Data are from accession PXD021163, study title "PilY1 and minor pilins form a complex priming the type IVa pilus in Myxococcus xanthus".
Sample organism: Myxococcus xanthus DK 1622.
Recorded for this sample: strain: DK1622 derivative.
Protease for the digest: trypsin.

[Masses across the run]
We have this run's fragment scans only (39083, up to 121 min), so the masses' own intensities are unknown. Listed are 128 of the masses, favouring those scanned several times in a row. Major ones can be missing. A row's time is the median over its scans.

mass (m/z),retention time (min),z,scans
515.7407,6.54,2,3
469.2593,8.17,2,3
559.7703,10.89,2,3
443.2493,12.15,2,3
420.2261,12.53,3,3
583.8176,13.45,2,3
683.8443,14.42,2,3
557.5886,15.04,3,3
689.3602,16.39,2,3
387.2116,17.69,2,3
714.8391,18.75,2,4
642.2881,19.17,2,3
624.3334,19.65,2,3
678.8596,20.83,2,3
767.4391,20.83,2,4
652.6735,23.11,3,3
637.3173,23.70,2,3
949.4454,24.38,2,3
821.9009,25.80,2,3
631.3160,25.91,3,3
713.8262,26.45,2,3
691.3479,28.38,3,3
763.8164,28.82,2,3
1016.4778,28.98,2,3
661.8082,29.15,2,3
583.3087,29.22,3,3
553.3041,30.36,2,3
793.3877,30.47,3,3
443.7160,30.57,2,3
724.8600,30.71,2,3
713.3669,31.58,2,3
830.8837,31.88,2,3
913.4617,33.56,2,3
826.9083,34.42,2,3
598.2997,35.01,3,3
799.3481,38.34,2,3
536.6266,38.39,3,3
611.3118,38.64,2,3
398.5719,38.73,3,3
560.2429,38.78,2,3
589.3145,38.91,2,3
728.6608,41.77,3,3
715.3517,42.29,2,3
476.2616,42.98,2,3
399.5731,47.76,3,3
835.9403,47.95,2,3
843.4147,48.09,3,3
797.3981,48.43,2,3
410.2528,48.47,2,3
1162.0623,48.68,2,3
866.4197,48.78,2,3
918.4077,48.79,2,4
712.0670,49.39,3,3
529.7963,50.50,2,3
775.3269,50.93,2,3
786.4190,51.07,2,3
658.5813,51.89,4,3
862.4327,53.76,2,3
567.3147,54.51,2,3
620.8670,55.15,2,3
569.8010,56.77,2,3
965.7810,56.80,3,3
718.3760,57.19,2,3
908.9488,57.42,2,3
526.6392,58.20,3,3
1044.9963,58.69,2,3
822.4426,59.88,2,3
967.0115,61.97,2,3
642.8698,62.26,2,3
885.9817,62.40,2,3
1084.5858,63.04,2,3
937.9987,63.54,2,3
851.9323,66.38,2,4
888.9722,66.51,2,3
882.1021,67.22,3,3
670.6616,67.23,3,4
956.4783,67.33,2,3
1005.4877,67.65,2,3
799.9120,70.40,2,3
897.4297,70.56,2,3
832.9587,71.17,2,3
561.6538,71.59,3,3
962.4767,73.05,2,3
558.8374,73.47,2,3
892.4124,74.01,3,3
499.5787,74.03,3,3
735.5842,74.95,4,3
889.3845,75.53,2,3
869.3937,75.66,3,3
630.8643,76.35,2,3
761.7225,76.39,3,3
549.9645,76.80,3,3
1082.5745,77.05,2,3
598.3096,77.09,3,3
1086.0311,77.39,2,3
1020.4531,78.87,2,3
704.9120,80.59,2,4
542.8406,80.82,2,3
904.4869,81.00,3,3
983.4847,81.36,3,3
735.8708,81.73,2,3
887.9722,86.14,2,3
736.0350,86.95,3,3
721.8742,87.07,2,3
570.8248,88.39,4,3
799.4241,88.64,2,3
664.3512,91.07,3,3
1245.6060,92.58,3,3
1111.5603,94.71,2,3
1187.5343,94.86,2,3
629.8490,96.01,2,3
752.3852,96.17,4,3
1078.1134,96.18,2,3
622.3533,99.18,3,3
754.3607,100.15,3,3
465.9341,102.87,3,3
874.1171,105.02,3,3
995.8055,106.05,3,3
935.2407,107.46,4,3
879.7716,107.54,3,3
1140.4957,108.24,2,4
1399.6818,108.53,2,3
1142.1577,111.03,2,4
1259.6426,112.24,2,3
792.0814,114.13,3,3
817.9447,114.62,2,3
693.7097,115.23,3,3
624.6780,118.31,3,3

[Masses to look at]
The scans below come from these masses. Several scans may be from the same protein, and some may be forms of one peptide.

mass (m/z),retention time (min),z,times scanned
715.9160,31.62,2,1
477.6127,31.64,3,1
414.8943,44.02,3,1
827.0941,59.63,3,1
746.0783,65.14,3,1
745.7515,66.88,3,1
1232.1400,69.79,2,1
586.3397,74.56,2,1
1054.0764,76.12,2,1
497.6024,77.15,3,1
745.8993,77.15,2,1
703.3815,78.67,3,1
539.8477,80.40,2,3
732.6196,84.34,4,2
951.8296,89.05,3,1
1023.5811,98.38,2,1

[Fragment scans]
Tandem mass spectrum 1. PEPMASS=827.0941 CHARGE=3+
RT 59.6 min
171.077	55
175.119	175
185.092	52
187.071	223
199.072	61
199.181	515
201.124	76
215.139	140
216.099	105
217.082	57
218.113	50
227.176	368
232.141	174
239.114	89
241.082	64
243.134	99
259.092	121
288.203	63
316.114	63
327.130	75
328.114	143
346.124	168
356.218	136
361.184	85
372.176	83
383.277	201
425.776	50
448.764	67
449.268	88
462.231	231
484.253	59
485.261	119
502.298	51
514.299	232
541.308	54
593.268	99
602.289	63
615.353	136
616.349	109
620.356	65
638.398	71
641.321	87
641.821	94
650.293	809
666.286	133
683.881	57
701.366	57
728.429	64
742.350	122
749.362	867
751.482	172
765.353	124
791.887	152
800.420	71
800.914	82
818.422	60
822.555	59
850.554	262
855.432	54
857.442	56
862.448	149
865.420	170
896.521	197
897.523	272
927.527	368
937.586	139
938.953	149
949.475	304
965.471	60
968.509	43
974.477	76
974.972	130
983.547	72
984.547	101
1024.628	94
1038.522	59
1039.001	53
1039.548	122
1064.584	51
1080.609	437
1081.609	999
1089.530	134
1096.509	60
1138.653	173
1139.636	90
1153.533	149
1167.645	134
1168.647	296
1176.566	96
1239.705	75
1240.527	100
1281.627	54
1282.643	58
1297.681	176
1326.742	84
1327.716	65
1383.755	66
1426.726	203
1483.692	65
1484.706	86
Peak assignments: 175.119 = y1, 232.141 = y2, 361.184 = y3, 462.231 = y4, 593.268 = y5, 650.293 = y6, 749.362 = y7, 862.448 = y8, 949.475 = y9, 1096.509 = y10, 1153.533 = y11, 227.176 = b2, 383.277 = b3, 638.398 = b6, 751.482 = b7, 850.554 = b8, 425.776 = b8++, 937.586 = b9, 1138.653 = b11, 1239.705 = b12, 620.356 = b12++, 1326.742 = b13, 1383.755 = b14, 1089.530 = y11-CH4SO, 1176.566 = y12-CH4SO, 800.420 = b16-H2O++, 800.914 = b16-NH3++, 857.442 = b17-NH3++, 199.181 = a2, 822.555 = a8
Sequence: LIRPGTIVSSNTSGM[Oxidation]SIVGMTEGR, firm
Source protein: 3-hydroxyacyl-CoA dehydrogenase (MXAN_5136, Q1D233)
Probable co-eluting peptide: LIEESPSPALTPELR (2+, m/z 826.45): 288.203 = y2, 356.218 = b3, 485.261 = b4, 514.299 = y4, 728.429 = y6, 896.521 = y8, 983.547 = y9, 1080.609 = y10, 1167.645 = y11

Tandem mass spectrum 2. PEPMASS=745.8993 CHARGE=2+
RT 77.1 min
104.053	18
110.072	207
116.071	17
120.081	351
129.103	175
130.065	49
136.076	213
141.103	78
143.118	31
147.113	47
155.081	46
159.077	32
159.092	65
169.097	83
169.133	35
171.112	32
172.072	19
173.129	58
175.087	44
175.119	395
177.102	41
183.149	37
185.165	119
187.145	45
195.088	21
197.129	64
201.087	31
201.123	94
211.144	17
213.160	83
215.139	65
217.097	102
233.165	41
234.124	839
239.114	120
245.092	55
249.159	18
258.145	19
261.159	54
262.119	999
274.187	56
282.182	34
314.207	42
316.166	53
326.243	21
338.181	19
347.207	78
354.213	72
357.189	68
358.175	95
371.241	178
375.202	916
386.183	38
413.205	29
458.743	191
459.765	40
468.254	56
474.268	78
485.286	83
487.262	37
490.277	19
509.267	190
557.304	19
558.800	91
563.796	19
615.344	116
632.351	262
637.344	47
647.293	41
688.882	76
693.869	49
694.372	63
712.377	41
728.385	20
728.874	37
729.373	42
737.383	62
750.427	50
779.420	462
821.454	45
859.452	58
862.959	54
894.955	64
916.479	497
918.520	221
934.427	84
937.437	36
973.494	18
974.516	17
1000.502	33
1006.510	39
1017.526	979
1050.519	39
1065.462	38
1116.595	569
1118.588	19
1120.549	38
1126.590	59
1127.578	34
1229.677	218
Peak assignments: 175.119 = y1, 274.187 = y2, 371.241 = y3, 485.286 = y4, 632.351 = y5, 779.420 = y6, 916.479 = y7, 458.743 = y7++, 1017.526 = y8, 509.267 = y8++, 1116.595 = y9, 558.800 = y9++, 1229.677 = y10, 615.344 = y10++, 688.882 = y11++, 262.119 = b2, 375.202 = b3, 474.268 = b4, 712.377 = b6, 859.452 = b7, 1006.510 = b8, 1120.549 = b9, 354.213 = y3-NH3, 468.254 = y4-NH3, 1000.502 = y8-NH3, 245.092 = b2-NH3, 357.189 = b3-H2O, 358.175 = b3-NH3, 557.304 = b5-H2O, 694.372 = b6-H2O, 234.124 = a2, 347.207 = a3, 737.383 = parent-NH3++, 169.133 = PV-CO internal, 173.129 = VT-CO internal, 185.165 = LV-CO internal, 197.129 = PV internal, 201.123 = VT internal, 213.160 = LV internal, 233.165 = FL-CO internal, 239.114 = TH internal, 261.159 = FL internal, 314.207 = LVT internal, 338.181 = VTH internal, 386.183 = THF internal, 110.072 = immonium H, 120.081 = immonium F
Sequence: NFLVTHFFNPVR, firm
Source protein: 3-hydroxyacyl-CoA dehydrogenase (MXAN_5136, Q1D233)

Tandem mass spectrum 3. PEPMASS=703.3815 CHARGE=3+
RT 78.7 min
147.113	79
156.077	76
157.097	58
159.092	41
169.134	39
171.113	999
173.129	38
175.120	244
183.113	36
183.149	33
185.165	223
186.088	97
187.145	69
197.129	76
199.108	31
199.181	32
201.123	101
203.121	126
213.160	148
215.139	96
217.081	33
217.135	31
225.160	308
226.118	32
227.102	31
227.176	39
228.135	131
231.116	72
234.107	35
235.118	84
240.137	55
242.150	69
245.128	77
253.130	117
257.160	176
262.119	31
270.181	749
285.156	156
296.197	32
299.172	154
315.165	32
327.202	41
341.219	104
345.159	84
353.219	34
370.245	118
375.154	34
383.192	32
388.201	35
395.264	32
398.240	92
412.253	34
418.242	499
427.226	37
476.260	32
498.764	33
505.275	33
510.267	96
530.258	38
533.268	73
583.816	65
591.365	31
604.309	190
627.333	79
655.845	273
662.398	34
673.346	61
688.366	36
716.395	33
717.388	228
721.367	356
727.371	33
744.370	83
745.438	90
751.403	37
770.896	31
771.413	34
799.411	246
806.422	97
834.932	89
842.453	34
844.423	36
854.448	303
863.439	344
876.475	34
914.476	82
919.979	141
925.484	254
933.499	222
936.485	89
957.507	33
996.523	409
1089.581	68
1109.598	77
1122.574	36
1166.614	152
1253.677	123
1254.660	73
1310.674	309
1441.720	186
Peak assignments: 175.120 = y1, 418.242 = y4, 533.268 = y5, 604.309 = y6, 717.388 = y7, 854.448 = y8, 925.484 = y9, 996.523 = y10, 498.764 = y10++, 1109.598 = y11, 1166.614 = y12, 583.816 = y12++, 627.333 = y13++, 1310.674 = y14, 655.845 = y14++, 1441.720 = y15, 721.367 = y15++, 770.896 = y16++, 799.411 = y17++, 834.932 = y18++, 863.439 = y19++, 919.979 = y20++, 171.113 = b2, 270.181 = b3, 257.160 = y2-NH3, 157.097 = GV internal, 185.165 = VL-CO internal, 186.088 = GAG internal, 203.121 = VM-CO internal, 213.160 = VL internal, 228.135 = AGV internal, 231.116 = VM internal, 242.150 = LGA internal, 285.156 = GAGV internal, 299.172 = LGAG internal, 315.165 = GSGI internal, 341.219 = AVLG internal, 345.159 = GVMG internal
Sequence: VAVLGAGVMGSGIAAHLAN[Deamidated]SGVR, firm
Source protein: 3-hydroxyacyl-CoA dehydrogenase (MXAN_5136, Q1D233)

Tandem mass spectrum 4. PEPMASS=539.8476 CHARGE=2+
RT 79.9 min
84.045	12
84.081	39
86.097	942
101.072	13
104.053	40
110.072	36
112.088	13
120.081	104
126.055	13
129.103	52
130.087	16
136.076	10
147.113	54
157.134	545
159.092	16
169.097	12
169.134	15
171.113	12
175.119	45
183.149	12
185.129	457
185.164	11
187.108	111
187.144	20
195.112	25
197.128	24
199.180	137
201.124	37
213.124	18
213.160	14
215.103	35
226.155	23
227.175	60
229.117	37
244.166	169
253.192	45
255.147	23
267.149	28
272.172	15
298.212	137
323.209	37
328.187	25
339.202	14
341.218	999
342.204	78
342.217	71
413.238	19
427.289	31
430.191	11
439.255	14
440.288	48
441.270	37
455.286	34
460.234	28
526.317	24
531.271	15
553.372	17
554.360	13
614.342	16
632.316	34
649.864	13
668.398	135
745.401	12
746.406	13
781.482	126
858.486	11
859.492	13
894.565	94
Peak assignments: 147.113 = y1, 244.166 = y2, 341.218 = y3, 440.288 = y4, 553.372 = y5, 668.398 = y6, 781.482 = y7, 894.565 = y8, 185.129 = b2, 298.212 = b3, 129.103 = y1-H2O, 130.087 = y1-NH3, 226.155 = y2-H2O, 323.209 = y3-H2O, 157.134 = a2, 169.134 = VP-CO internal, 185.164 = IV-CO internal, 195.112 = PP internal, 197.128 = VP internal, 199.180 = LL-CO internal, 201.124 = LD-CO internal, 213.160 = IV internal, 227.175 = LL internal, 229.117 = LD internal, 328.187 = DIV internal, 342.204 = LLD internal, 441.270 = LDIV internal, 455.286 = LLLD internal, 84.081 = immonium K-NH3, 86.097 = immonium L/I
Sequence: ALLLDIVPPK, firm
Source protein: 3-hydroxyacyl-CoA dehydrogenase (MXAN_5136, Q1D233)

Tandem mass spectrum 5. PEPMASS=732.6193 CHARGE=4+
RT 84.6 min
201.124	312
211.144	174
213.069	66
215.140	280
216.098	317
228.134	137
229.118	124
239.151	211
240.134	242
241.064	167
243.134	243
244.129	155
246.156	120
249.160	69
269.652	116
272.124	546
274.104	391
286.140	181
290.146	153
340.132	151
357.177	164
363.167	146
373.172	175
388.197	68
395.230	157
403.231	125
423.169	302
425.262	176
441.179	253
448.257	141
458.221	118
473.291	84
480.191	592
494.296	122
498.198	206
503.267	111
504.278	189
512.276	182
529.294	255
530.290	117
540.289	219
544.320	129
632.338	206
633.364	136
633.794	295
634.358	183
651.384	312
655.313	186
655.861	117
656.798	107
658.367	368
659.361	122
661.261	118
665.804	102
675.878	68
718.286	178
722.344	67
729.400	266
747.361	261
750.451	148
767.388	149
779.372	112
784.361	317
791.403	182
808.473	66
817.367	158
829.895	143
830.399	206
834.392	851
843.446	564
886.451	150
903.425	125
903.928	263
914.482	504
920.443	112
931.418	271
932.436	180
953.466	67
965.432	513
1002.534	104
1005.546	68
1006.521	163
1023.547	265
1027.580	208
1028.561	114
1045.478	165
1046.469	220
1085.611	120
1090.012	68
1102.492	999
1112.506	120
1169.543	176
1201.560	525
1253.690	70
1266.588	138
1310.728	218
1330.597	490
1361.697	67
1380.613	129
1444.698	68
Peak assignments: 425.262 = y3, 540.289 = y4, 655.313 = y5, 784.361 = y6, 931.418 = y7, 1045.478 = y8, 1102.492 = y9, 1201.560 = y10, 1330.597 = y11, 665.804 = y11++, 722.344 = y12++, 779.372 = y13++, 829.895 = y14++, 903.425 = y15++, 269.652 = b5++, 651.384 = b6, 750.451 = b7, 1023.547 = b10, 512.276 = b10++, 656.798 = y11-H2O++, 239.151 = b2-H2O, 240.134 = b2-NH3, 633.364 = b6-H2O, 634.358 = b6-NH3, 1005.546 = b10-H2O, 1006.521 = b10-NH3, 503.267 = b10-H2O++, 244.129 = VSG internal, 274.104 = SGE internal, 286.140 = GEV internal, 357.177 = NIE internal, 363.167 = FTN internal, 373.172 = VSGE internal, 395.230 = PSPI internal, 458.221 = TNIE internal, 494.296 = PSPIV internal, 830.399 = y14++ isotope, 903.928 = y15++ isotope
Sequence: QKPSPIVSGEVFTNIEVGNFEDDLHR, firm
Source protein: 3-hydroxyacyl-CoA dehydrogenase (MXAN_5136, Q1D233)

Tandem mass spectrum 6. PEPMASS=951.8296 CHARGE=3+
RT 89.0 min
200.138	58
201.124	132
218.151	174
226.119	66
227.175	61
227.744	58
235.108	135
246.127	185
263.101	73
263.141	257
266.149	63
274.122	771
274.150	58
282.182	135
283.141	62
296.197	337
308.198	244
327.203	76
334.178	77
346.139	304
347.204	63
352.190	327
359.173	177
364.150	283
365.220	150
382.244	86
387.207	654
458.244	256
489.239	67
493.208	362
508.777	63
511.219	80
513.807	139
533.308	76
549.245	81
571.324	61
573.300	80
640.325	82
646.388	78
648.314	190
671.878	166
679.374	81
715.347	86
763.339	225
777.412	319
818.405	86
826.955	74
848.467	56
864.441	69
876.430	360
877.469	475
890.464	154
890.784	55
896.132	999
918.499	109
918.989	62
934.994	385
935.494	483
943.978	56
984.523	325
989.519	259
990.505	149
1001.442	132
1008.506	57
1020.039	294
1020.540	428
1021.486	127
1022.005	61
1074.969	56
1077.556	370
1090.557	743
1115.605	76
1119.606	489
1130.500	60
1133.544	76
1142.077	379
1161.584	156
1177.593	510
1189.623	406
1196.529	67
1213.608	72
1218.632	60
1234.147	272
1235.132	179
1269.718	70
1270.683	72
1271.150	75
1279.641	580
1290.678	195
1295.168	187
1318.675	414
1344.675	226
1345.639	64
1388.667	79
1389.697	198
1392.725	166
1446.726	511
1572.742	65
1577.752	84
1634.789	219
Peak assignments: 347.204 = y3, 573.300 = y5, 513.807 = y9++, 1270.683 = y11, 777.412 = y14++, 826.955 = y15++, 877.469 = y16++, 934.994 = y17++, 984.523 = y18++, 1020.039 = y19++, 1077.556 = y20++, 1142.077 = y21++, 1177.593 = y22++, 1234.147 = y23++, 1290.678 = y24++, 274.122 = b2, 387.207 = b3, 571.324 = b5, 1189.623 = b22++, 458.244 = y4-H2O, 246.127 = a2, 296.197 = VPV internal, 935.494 = y17++ isotope, 1020.540 = y19++ isotope
Sequence: LC[Carbamidomethyl]LLAEDAVDTVPVSEDLALRPETAR, firm
Source protein: FliB family protein (MXAN_6603, Q1CY01)
Probable co-eluting peptide: DFTFIC[Carbamidomethyl]PTEIAEFGKK (2+, m/z 951.97): 263.101 = b2, 364.150 = b3, 511.219 = b4, 679.374 = y6, 1119.606 = y10, 1279.641 = y11, 1392.725 = y12

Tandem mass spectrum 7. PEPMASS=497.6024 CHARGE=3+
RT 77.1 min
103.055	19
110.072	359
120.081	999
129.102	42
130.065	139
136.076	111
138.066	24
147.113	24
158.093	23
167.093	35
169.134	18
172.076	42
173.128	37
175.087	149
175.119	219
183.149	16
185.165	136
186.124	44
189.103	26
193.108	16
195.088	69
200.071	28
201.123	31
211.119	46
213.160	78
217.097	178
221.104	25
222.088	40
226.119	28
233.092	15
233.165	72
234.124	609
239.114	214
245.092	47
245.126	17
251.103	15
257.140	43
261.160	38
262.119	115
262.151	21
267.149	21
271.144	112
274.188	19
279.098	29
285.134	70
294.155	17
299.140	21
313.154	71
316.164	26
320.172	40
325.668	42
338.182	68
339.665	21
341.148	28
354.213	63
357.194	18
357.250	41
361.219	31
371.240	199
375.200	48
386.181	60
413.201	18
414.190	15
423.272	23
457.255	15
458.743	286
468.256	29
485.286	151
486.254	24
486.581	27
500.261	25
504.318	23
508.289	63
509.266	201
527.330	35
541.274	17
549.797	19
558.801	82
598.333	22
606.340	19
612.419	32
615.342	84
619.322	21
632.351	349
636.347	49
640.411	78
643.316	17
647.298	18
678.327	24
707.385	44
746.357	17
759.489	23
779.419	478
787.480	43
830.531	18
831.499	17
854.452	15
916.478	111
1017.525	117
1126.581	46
Same neutral mass as scan 2, at another charge and at about the same time. Recurring here: that scan's y5, y6, y7, y7++, y8, y8++, y9++ and y10++.
Peak assignments: 175.119 = y1, 274.188 = y2, 371.240 = y3, 186.124 = y3++, 485.286 = y4, 632.351 = y5, 779.419 = y6, 916.478 = y7, 458.743 = y7++, 1017.525 = y8, 509.266 = y8++, 558.801 = y9++, 615.342 = y10++, 262.119 = b2, 375.200 = b3, 158.093 = y1-NH3, 354.213 = y3-NH3, 468.256 = y4-NH3, 500.261 = y8-H2O++, 549.797 = y9-H2O++, 606.340 = y10-H2O++, 245.092 = b2-NH3, 357.194 = b3-H2O, 234.124 = a2, 173.128 = VT-CO internal, 185.165 = LV-CO internal, 201.123 = VT internal, 211.119 = TH-CO internal, 213.160 = LV internal, 221.104 = TH-H2O internal, 233.165 = FL-CO internal, 239.114 = TH internal, 257.140 = HF-CO internal, 261.160 = FL internal, 285.134 = HF internal, 320.172 = VTH-H2O internal, 338.182 = VTH internal, 386.181 = THF internal, 110.072 = immonium H, 120.081 = immonium F
Sequence: NFLVTHFFNPVR, firm
Source protein: 3-hydroxyacyl-CoA dehydrogenase (MXAN_5136, Q1D233)

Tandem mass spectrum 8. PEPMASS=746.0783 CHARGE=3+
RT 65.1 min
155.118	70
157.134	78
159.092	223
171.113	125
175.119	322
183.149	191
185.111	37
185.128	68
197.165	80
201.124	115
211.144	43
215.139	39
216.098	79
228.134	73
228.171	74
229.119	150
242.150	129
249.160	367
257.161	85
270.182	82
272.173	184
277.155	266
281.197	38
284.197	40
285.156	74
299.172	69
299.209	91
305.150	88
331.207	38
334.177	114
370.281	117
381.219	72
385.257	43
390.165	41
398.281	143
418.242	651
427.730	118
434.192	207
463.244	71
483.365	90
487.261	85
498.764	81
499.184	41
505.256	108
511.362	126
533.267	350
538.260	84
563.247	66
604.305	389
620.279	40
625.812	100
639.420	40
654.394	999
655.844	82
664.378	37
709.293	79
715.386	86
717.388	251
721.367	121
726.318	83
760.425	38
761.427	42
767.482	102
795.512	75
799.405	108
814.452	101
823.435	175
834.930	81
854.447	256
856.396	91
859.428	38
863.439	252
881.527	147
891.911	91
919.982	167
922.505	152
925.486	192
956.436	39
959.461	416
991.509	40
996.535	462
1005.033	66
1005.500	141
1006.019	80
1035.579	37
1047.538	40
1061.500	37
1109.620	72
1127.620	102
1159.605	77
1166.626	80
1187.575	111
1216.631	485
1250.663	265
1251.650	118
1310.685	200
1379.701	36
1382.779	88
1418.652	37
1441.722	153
Relative to scan 3, the neutral mass is about 128.09 Da heavier. Shared peaks include that scan's y14, y14++, y15, y15++, y17++, y18++, y19++ and y20++. Shifted by that mass: scan 3's b2 to 299.209 (b3 here), b3 to 398.281 (b4 here).
Peak assignments: 175.119 = y1, 331.207 = y3, 418.242 = y4, 533.267 = y5, 604.305 = y6, 717.388 = y7, 854.447 = y8, 427.730 = y8++, 925.486 = y9, 463.244 = y9++, 996.535 = y10, 498.764 = y10++, 1109.620 = y11, 1166.626 = y12, 1310.685 = y14, 655.844 = y14++, 1441.722 = y15, 721.367 = y15++, 799.405 = y17++, 834.930 = y18++, 863.439 = y19++, 919.982 = y20++, 1005.033 = y22++, 228.171 = b2, 299.209 = b3, 398.281 = b4, 511.362 = b5, 639.420 = b7, 795.512 = b9, 1127.620 = b13, 1382.779 = b16, 760.425 = b17++, 257.161 = y2-NH3, 211.144 = b2-NH3, 281.197 = b3-H2O, 370.281 = a4, 483.365 = a5, 157.134 = IA-CO internal, 171.113 = VA internal, 185.128 = IA internal, 228.134 = AGV internal, 242.150 = LGA internal, 270.182 = VAV internal, 284.197 = AVL internal, 285.156 = GAGV internal, 299.172 = LGAG internal
Sequence: KVAVLGAGVMGSGIAAHLAN[Deamidated]SGVR, firm
Source protein: 3-hydroxyacyl-CoA dehydrogenase (MXAN_5136, Q1D233)

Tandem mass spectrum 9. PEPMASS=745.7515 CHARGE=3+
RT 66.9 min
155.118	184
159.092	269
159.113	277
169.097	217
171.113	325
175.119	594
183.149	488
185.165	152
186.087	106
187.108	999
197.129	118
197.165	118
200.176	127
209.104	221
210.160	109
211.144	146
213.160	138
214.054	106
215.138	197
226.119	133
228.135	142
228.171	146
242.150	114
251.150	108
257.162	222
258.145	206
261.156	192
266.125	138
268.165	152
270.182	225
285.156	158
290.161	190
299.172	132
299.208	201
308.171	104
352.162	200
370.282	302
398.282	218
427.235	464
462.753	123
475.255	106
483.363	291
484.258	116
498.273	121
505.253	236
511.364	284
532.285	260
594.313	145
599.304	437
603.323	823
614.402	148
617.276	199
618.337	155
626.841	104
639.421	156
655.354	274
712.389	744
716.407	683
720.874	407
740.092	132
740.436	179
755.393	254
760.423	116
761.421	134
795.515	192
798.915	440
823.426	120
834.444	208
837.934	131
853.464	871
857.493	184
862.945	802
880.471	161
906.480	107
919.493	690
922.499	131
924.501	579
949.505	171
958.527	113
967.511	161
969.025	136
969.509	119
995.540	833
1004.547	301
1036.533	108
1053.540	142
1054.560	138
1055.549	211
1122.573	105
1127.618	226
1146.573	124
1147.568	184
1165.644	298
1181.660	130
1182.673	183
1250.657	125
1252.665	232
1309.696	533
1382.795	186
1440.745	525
Relative to scan 8, this peptide measures about 0.98 Da lighter. The peaks in common include scan 8's b4, b5, b7, b9, b13, b16, b17++ and y1. Moved by the same mass, divided by the ion's charge: that scan's y5 to 532.285, y6 to 603.323, y7 to 716.407, y8 to 853.464, y8++ to 427.235.
Peak assignments: 175.119 = y1, 532.285 = y5, 603.323 = y6, 716.407 = y7, 853.464 = y8, 427.235 = y8++, 924.501 = y9, 462.753 = y9++, 995.540 = y10, 498.273 = y10++, 1165.644 = y12, 1252.665 = y13, 626.841 = y13++, 1309.696 = y14, 655.354 = y14++, 1440.745 = y15, 720.874 = y15++, 798.915 = y17++, 834.444 = y18++, 862.945 = y19++, 919.493 = y20++, 969.025 = y21++, 1004.547 = y22++, 228.171 = b2, 299.208 = b3, 398.282 = b4, 511.364 = b5, 639.421 = b7, 795.515 = b9, 1127.618 = b13, 1382.795 = b16, 760.423 = b17++, 257.162 = y2-NH3, 906.480 = y9-H2O, 618.337 = y13-NH3++, 210.160 = b2-H2O, 211.144 = b2-NH3, 200.176 = a2, 370.282 = a4, 483.363 = a5, 171.113 = VA internal, 185.165 = VL-CO internal, 186.087 = AN internal, 209.104 = AH internal, 213.160 = VL internal, 228.135 = AGV internal, 242.150 = LGA internal, 251.150 = HL internal, 258.145 = SGI internal, 270.182 = VAV internal, 285.156 = GAGV internal, 299.172 = LAN internal
Sequence: KVAVLGAGVMGSGIAAHLANSGVR, firm
Source protein: 3-hydroxyacyl-CoA dehydrogenase (MXAN_5136, Q1D233)

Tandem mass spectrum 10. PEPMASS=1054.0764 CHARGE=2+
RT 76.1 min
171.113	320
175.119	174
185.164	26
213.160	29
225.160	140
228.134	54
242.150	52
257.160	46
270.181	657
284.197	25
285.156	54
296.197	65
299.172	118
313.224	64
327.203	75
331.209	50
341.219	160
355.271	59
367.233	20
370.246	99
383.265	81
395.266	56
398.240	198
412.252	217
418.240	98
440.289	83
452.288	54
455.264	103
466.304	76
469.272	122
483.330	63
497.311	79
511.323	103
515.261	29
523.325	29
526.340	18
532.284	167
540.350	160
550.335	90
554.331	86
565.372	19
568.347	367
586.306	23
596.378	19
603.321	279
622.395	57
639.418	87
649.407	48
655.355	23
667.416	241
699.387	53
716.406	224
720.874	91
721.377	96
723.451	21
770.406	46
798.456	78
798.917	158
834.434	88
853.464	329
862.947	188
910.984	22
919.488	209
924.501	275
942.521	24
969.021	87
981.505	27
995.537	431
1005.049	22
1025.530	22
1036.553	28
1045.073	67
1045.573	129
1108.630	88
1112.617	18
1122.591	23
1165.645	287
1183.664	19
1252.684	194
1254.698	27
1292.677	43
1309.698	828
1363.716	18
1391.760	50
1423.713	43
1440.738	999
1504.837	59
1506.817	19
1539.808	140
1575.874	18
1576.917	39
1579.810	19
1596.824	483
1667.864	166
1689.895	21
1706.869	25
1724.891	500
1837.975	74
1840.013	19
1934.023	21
Against scan 3, this peptide measures about 0.98 Da lighter. Recurring here: scan 3's b2, b3, y1 and y4. Shifted by that mass: scan 3's y5 to 532.284, y6 to 603.321, y7 to 716.406, y8 to 853.464, y9 to 924.501.
Peak assignments: 175.119 = y1, 331.209 = y3, 418.240 = y4, 532.284 = y5, 603.321 = y6, 716.406 = y7, 853.464 = y8, 924.501 = y9, 995.537 = y10, 1108.630 = y11, 1165.645 = y12, 1252.684 = y13, 1309.698 = y14, 655.355 = y14++, 1440.738 = y15, 720.874 = y15++, 1539.808 = y16, 770.406 = y16++, 1596.824 = y17, 798.917 = y17++, 1667.864 = y18, 834.434 = y18++, 1724.891 = y19, 862.947 = y19++, 1837.975 = y20, 919.488 = y20++, 969.021 = y21++, 171.113 = b2, 270.181 = b3, 383.265 = b4, 440.289 = b5, 511.323 = b6, 568.347 = b7, 667.416 = b8, 798.456 = b9, 1112.617 = b13, 1183.664 = b14, 1254.698 = b15, 1391.760 = b16, 1504.837 = b17, 1575.874 = b18, 1689.895 = b19, 257.160 = y2-NH3, 515.261 = y5-NH3, 699.387 = y7-NH3, 1292.677 = y14-NH3, 1423.713 = y15-NH3, 1579.810 = y17-NH3, 1706.869 = y19-H2O, 910.984 = y20-NH3++, 550.335 = b7-H2O, 649.407 = b8-H2O, 355.271 = a4, 483.330 = a6, 540.350 = a7, 639.418 = a8, 1045.073 = parent-H2O++, 1045.573 = parent-NH3++, 185.164 = VL-CO internal, 213.160 = VL internal, 228.134 = AGV internal, 242.150 = LGA internal, 284.197 = AVL internal, 285.156 = GAGV internal, 299.172 = LAN internal, 341.219 = AVLG internal, 721.377 = y15++ isotope
Sequence: VAVLGAGVMGSGIAAHLANSGVR, firm
Source protein: 3-hydroxyacyl-CoA dehydrogenase (MXAN_5136, Q1D233)

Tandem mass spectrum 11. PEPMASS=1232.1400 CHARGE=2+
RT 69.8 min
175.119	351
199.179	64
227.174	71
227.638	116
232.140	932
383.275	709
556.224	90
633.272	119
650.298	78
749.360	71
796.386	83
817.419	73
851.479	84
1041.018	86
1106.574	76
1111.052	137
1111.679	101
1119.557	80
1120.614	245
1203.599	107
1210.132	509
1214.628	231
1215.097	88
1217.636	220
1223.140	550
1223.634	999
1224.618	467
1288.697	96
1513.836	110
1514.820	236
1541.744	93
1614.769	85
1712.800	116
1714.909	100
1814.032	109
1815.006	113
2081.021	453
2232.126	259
Relative to scan 1, this peptide measures about 16.00 Da lighter. The peaks in common include that scan's b2, b3, y1, y2, y6 and y7.
Peak assignments: 175.119 = y1, 232.140 = y2, 650.298 = y6, 749.360 = y7, 1712.800 = y17, 2081.021 = y21, 1041.018 = y21++, 227.174 = b2, 383.275 = b3, 1514.820 = b15, 1714.909 = b17, 2232.126 = b22, 633.272 = y6-NH3, 199.179 = a2, 1223.140 = parent-H2O++, 1223.634 = parent-NH3++
Sequence: LIRPGTIVSSNTSGMSIVGMTEGR, good
Source protein: 3-hydroxyacyl-CoA dehydrogenase (MXAN_5136, Q1D233)

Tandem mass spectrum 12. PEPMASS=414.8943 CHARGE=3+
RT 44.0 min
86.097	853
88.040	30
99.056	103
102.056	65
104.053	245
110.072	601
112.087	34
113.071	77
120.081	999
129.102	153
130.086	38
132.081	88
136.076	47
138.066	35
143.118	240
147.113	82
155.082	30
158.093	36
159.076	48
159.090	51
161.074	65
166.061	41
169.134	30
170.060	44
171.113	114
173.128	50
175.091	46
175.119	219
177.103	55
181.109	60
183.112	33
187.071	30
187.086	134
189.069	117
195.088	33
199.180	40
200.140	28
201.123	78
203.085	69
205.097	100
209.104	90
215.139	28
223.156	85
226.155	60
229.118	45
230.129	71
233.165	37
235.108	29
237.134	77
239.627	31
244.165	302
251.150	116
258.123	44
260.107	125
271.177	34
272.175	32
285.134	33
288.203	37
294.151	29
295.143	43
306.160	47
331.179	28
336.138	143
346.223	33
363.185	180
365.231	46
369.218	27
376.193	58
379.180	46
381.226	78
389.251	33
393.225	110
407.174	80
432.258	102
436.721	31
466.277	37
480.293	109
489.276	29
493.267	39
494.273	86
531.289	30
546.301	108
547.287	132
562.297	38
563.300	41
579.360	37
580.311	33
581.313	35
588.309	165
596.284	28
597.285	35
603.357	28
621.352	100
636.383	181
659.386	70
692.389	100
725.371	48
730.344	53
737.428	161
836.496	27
Peak assignments: 147.113 = y1, 244.165 = y2, 381.226 = y3, 480.293 = y4, 579.360 = y5, 636.383 = y6, 737.428 = y7, 369.218 = y7++, 836.496 = y8, 205.097 = b2, 336.138 = b3, 407.174 = b4, 129.102 = y1-H2O, 130.086 = y1-NH3, 226.155 = y2-H2O, 187.086 = b2-H2O, 177.103 = a2, 379.180 = a4, 260.107 = GMA internal, 393.225 = GVVH internal, 104.053 = immonium M, 110.072 = immonium H, 120.081 = immonium F
Sequence: FGMAVTGVVHPK, firm
Source protein: Selenide, water dikinase (selD, Q1DAT6)
Probable co-eluting peptide: GILGLGSGR (2+, m/z 415.25): 171.113 = b2, 175.119 = y1, 376.193 = y4, 489.276 = y5, 546.301 = y6, 659.386 = y7

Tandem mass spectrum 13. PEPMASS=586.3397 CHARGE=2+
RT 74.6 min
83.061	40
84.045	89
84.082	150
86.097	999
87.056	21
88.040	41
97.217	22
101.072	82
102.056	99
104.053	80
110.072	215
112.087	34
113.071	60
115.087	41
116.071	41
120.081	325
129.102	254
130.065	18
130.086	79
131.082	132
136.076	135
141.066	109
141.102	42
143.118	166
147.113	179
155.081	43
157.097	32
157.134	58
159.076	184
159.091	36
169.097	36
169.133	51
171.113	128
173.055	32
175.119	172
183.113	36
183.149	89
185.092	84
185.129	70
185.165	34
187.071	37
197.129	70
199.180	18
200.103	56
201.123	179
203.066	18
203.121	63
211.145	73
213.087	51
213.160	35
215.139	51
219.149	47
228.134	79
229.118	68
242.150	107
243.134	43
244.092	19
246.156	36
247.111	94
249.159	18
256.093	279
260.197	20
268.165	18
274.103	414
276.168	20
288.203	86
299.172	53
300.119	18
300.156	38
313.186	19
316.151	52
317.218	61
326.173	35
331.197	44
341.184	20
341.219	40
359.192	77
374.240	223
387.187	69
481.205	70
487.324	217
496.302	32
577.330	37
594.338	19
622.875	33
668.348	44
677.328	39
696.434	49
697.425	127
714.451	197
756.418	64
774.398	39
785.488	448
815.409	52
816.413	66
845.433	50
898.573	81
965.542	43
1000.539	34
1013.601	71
Peak assignments: 147.113 = y1, 260.197 = y2, 317.218 = y3, 374.240 = y4, 487.324 = y5, 714.451 = y7, 785.488 = y8, 898.573 = y9, 1013.601 = y10, 159.076 = b2, 274.103 = b3, 387.187 = b4, 129.102 = y1-H2O, 130.086 = y1-NH3, 697.425 = y7-NH3, 141.066 = b2-H2O, 256.093 = b3-H2O, 131.082 = a2, 359.192 = a4, 577.330 = parent-H2O++, 143.118 = LG-CO internal, 157.134 = LA-CO internal, 171.113 = LG internal, 185.129 = LA internal, 185.165 = VL-CO internal, 200.103 = AQ internal, 201.123 = DL-CO internal, 203.066 = SD internal, 213.160 = VL internal, 228.134 = QV internal, 229.118 = DL internal, 299.172 = AQV internal, 300.156 = DLA internal, 313.186 = LAQ internal, 316.151 = SDL internal, 341.219 = QVL internal, 84.045 = immonium Q-NH3, 84.082 = immonium K-NH3, 86.097 = immonium L/I, 88.040 = immonium D, 101.072 = immonium Q
Sequence: ASDLAQVLGGLK, firm
Source protein: Selenide, water dikinase (selD, Q1DAT6)

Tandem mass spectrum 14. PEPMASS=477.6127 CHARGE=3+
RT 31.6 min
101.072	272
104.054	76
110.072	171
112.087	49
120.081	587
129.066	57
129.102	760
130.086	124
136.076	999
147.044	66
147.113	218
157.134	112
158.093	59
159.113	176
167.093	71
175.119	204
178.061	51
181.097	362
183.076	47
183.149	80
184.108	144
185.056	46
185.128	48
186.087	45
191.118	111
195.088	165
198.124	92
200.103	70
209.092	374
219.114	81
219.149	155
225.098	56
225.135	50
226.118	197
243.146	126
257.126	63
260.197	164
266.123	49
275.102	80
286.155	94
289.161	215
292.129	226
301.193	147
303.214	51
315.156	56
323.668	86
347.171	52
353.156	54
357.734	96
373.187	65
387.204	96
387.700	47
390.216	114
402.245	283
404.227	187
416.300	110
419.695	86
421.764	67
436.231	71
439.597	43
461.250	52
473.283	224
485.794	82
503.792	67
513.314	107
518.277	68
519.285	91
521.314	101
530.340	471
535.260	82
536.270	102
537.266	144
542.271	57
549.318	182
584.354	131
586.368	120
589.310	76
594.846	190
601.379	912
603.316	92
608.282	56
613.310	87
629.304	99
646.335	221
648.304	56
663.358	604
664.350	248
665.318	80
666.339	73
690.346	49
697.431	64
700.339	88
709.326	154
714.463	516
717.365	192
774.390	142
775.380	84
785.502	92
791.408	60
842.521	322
Peak assignments: 147.113 = y1, 303.214 = y2, 416.300 = y3, 530.340 = y4, 601.379 = y5, 301.193 = y5++, 714.463 = y6, 357.734 = y6++, 785.502 = y7, 842.521 = y8, 421.764 = y8++, 485.794 = y9++, 521.314 = y10++, 594.846 = y11++, 439.597 = y12+++, 243.146 = b2, 390.216 = b3, 461.250 = b4, 589.310 = b5, 646.335 = b6, 323.668 = b6++, 717.365 = b7, 129.102 = y1-H2O, 130.086 = y1-NH3, 513.314 = y4-NH3, 584.354 = y5-NH3, 697.431 = y6-NH3, 225.135 = b2-H2O, 226.118 = b2-NH3, 373.187 = b3-NH3, 286.155 = b5-H2O++, 629.304 = b6-NH3, 315.156 = b6-NH3++, 700.339 = b7-NH3, 257.126 = AQG internal, 347.171 = FAQ internal, 101.072 = immonium Q, 112.087 = immonium R-NH3, 120.081 = immonium F
Sequence: NKFAQGALANLRK, firm
Source protein: 3-hydroxyacyl-CoA dehydrogenase (MXAN_5136, Q1D233)

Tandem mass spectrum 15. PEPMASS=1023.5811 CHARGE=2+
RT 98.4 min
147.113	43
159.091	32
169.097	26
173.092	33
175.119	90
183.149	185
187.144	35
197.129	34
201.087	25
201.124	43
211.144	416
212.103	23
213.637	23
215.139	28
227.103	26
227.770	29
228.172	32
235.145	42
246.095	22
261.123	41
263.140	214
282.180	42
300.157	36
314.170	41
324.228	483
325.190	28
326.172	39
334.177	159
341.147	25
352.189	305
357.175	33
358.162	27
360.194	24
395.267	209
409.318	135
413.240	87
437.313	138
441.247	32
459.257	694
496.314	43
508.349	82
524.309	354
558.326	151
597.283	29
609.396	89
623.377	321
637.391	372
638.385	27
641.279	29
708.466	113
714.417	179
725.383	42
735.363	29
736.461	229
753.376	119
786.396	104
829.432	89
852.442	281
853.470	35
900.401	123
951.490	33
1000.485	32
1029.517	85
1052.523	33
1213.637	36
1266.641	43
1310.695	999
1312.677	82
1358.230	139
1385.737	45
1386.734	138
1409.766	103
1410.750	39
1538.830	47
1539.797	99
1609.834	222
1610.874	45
Peak assignments: 147.113 = y1, 459.257 = y5, 558.326 = y6, 714.417 = y8, 829.432 = y9, 1029.517 = y11, 1213.637 = y13, 1310.695 = y14, 1409.766 = y15, 1609.834 = y17, 211.144 = b2, 324.228 = b3, 437.313 = b4, 508.349 = b5, 637.391 = b6, 736.461 = b7, 441.247 = y5-H2O, 183.149 = a2, 409.318 = a4, 609.396 = a6, 708.466 = a7, 169.097 = PA internal, 173.092 = AE-CO internal, 197.129 = VP internal, 201.087 = AE internal, 212.103 = PGG internal, 282.180 = PAL internal, 300.157 = AEV internal, 314.170 = IAE internal, 326.172 = EVP internal, 395.267 = PLIA internal, 413.240 = IAEV internal, 524.309 = PLIAE internal, 623.377 = PLIAEV internal
Sequence: IPLIAEVPALAEDGVVPGGTK, firm
Source protein: Selenide, water dikinase (selD, Q1DAT6)

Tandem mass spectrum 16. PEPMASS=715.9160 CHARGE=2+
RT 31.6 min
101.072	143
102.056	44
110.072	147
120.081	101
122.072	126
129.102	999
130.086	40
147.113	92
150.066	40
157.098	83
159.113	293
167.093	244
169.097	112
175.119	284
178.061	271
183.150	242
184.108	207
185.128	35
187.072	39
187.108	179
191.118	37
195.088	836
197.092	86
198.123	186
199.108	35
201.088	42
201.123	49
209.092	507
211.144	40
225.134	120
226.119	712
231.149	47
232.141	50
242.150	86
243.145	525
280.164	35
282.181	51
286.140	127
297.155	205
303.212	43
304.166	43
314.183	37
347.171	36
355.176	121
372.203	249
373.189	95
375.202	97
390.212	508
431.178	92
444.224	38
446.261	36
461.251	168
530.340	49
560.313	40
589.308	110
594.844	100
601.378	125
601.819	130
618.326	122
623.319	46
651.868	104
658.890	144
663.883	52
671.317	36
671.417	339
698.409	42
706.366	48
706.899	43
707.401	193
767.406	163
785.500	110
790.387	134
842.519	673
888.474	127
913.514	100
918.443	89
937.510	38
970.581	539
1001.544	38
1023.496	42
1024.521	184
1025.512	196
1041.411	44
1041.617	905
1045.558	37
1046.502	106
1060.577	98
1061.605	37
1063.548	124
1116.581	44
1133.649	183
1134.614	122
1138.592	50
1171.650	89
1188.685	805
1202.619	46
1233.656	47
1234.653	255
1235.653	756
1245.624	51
The same neutral mass as scan 14, at another charge and at about the same time. The peaks in common include that scan's b5, y1, y2, y4, y5, y7, y8 and y11++.
Peak assignments: 147.113 = y1, 303.212 = y2, 530.340 = y4, 601.378 = y5, 785.500 = y7, 842.519 = y8, 970.581 = y9, 1041.617 = y10, 1188.685 = y11, 594.844 = y11++, 658.890 = y12++, 243.145 = b2, 390.212 = b3, 461.251 = b4, 589.308 = b5, 129.102 = y1-H2O, 130.086 = y1-NH3, 1171.650 = y11-NH3, 225.134 = b2-H2O, 226.119 = b2-NH3, 372.203 = b3-H2O, 373.189 = b3-NH3, 444.224 = b4-NH3, 707.401 = parent-NH3++, 242.150 = GAL internal, 347.171 = FAQ internal, 101.072 = immonium Q, 120.081 = immonium F
Sequence: NKFAQGALANLRK, firm
Source protein: 3-hydroxyacyl-CoA dehydrogenase (MXAN_5136, Q1D233)
Probable co-eluting peptide: SVEDIANEKDLAK (2+, m/z 716.37): 187.108 = b2, 431.178 = b4, 446.261 = y4, 888.474 = y8, 1116.581 = y10, 1245.624 = y11

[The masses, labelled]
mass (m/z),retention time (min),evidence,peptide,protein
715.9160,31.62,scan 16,NKFAQGALANLRK,3-hydroxyacyl-CoA dehydrogenase (Q1D233)
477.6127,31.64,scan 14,NKFAQGALANLRK,3-hydroxyacyl-CoA dehydrogenase (Q1D233)
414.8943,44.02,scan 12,FGMAVTGVVHPK,selD
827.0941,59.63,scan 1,LIRPGTIVSSNTSGM[Oxidation]SIVGMTEGR,3-hydroxyacyl-CoA dehydrogenase (Q1D233)
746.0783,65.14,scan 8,KVAVLGAGVMGSGIAAHLAN[Deamidated]SGVR,3-hydroxyacyl-CoA dehydrogenase (Q1D233)
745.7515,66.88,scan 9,KVAVLGAGVMGSGIAAHLANSGVR,3-hydroxyacyl-CoA dehydrogenase (Q1D233)
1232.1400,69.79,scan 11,LIRPGTIVSSNTSGMSIVGMTEGR,3-hydroxyacyl-CoA dehydrogenase (Q1D233)
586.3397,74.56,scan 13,ASDLAQVLGGLK,selD
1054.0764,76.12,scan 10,VAVLGAGVMGSGIAAHLANSGVR,3-hydroxyacyl-CoA dehydrogenase (Q1D233)
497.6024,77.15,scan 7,NFLVTHFFNPVR,3-hydroxyacyl-CoA dehydrogenase (Q1D233)
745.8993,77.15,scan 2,NFLVTHFFNPVR,3-hydroxyacyl-CoA dehydrogenase (Q1D233)
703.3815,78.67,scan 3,VAVLGAGVMGSGIAAHLAN[Deamidated]SGVR,3-hydroxyacyl-CoA dehydrogenase (Q1D233)
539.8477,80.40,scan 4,ALLLDIVPPK,3-hydroxyacyl-CoA dehydrogenase (Q1D233)
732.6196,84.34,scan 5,QKPSPIVSGEVFTNIEVGNFEDDLHR,3-hydroxyacyl-CoA dehydrogenase (Q1D233)
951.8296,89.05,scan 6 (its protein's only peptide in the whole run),LC[Carbamidomethyl]LLAEDAVDTVPVSEDLALRPETAR,FliB family protein (Q1CY01) (rests on one peptide)
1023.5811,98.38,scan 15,IPLIAEVPALAEDGVVPGGTK,selD

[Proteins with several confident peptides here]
- Scans 1, 2, 3, 4, 5, 7, 8, 9, 10, 11, 14 and 16: 7 peptides of 3-hydroxyacyl-CoA dehydrogenase (MXAN_5136, Q1D233). These scans cover residues 7-40, 54-92, 120-143 and 150-161 of its 792 residues.
- Scans 12, 13 and 15: 3 peptides of Selenide, water dikinase (selD, Q1DAT6). These scans cover residues 27-38, 151-162 and 259-279 of its 352 residues.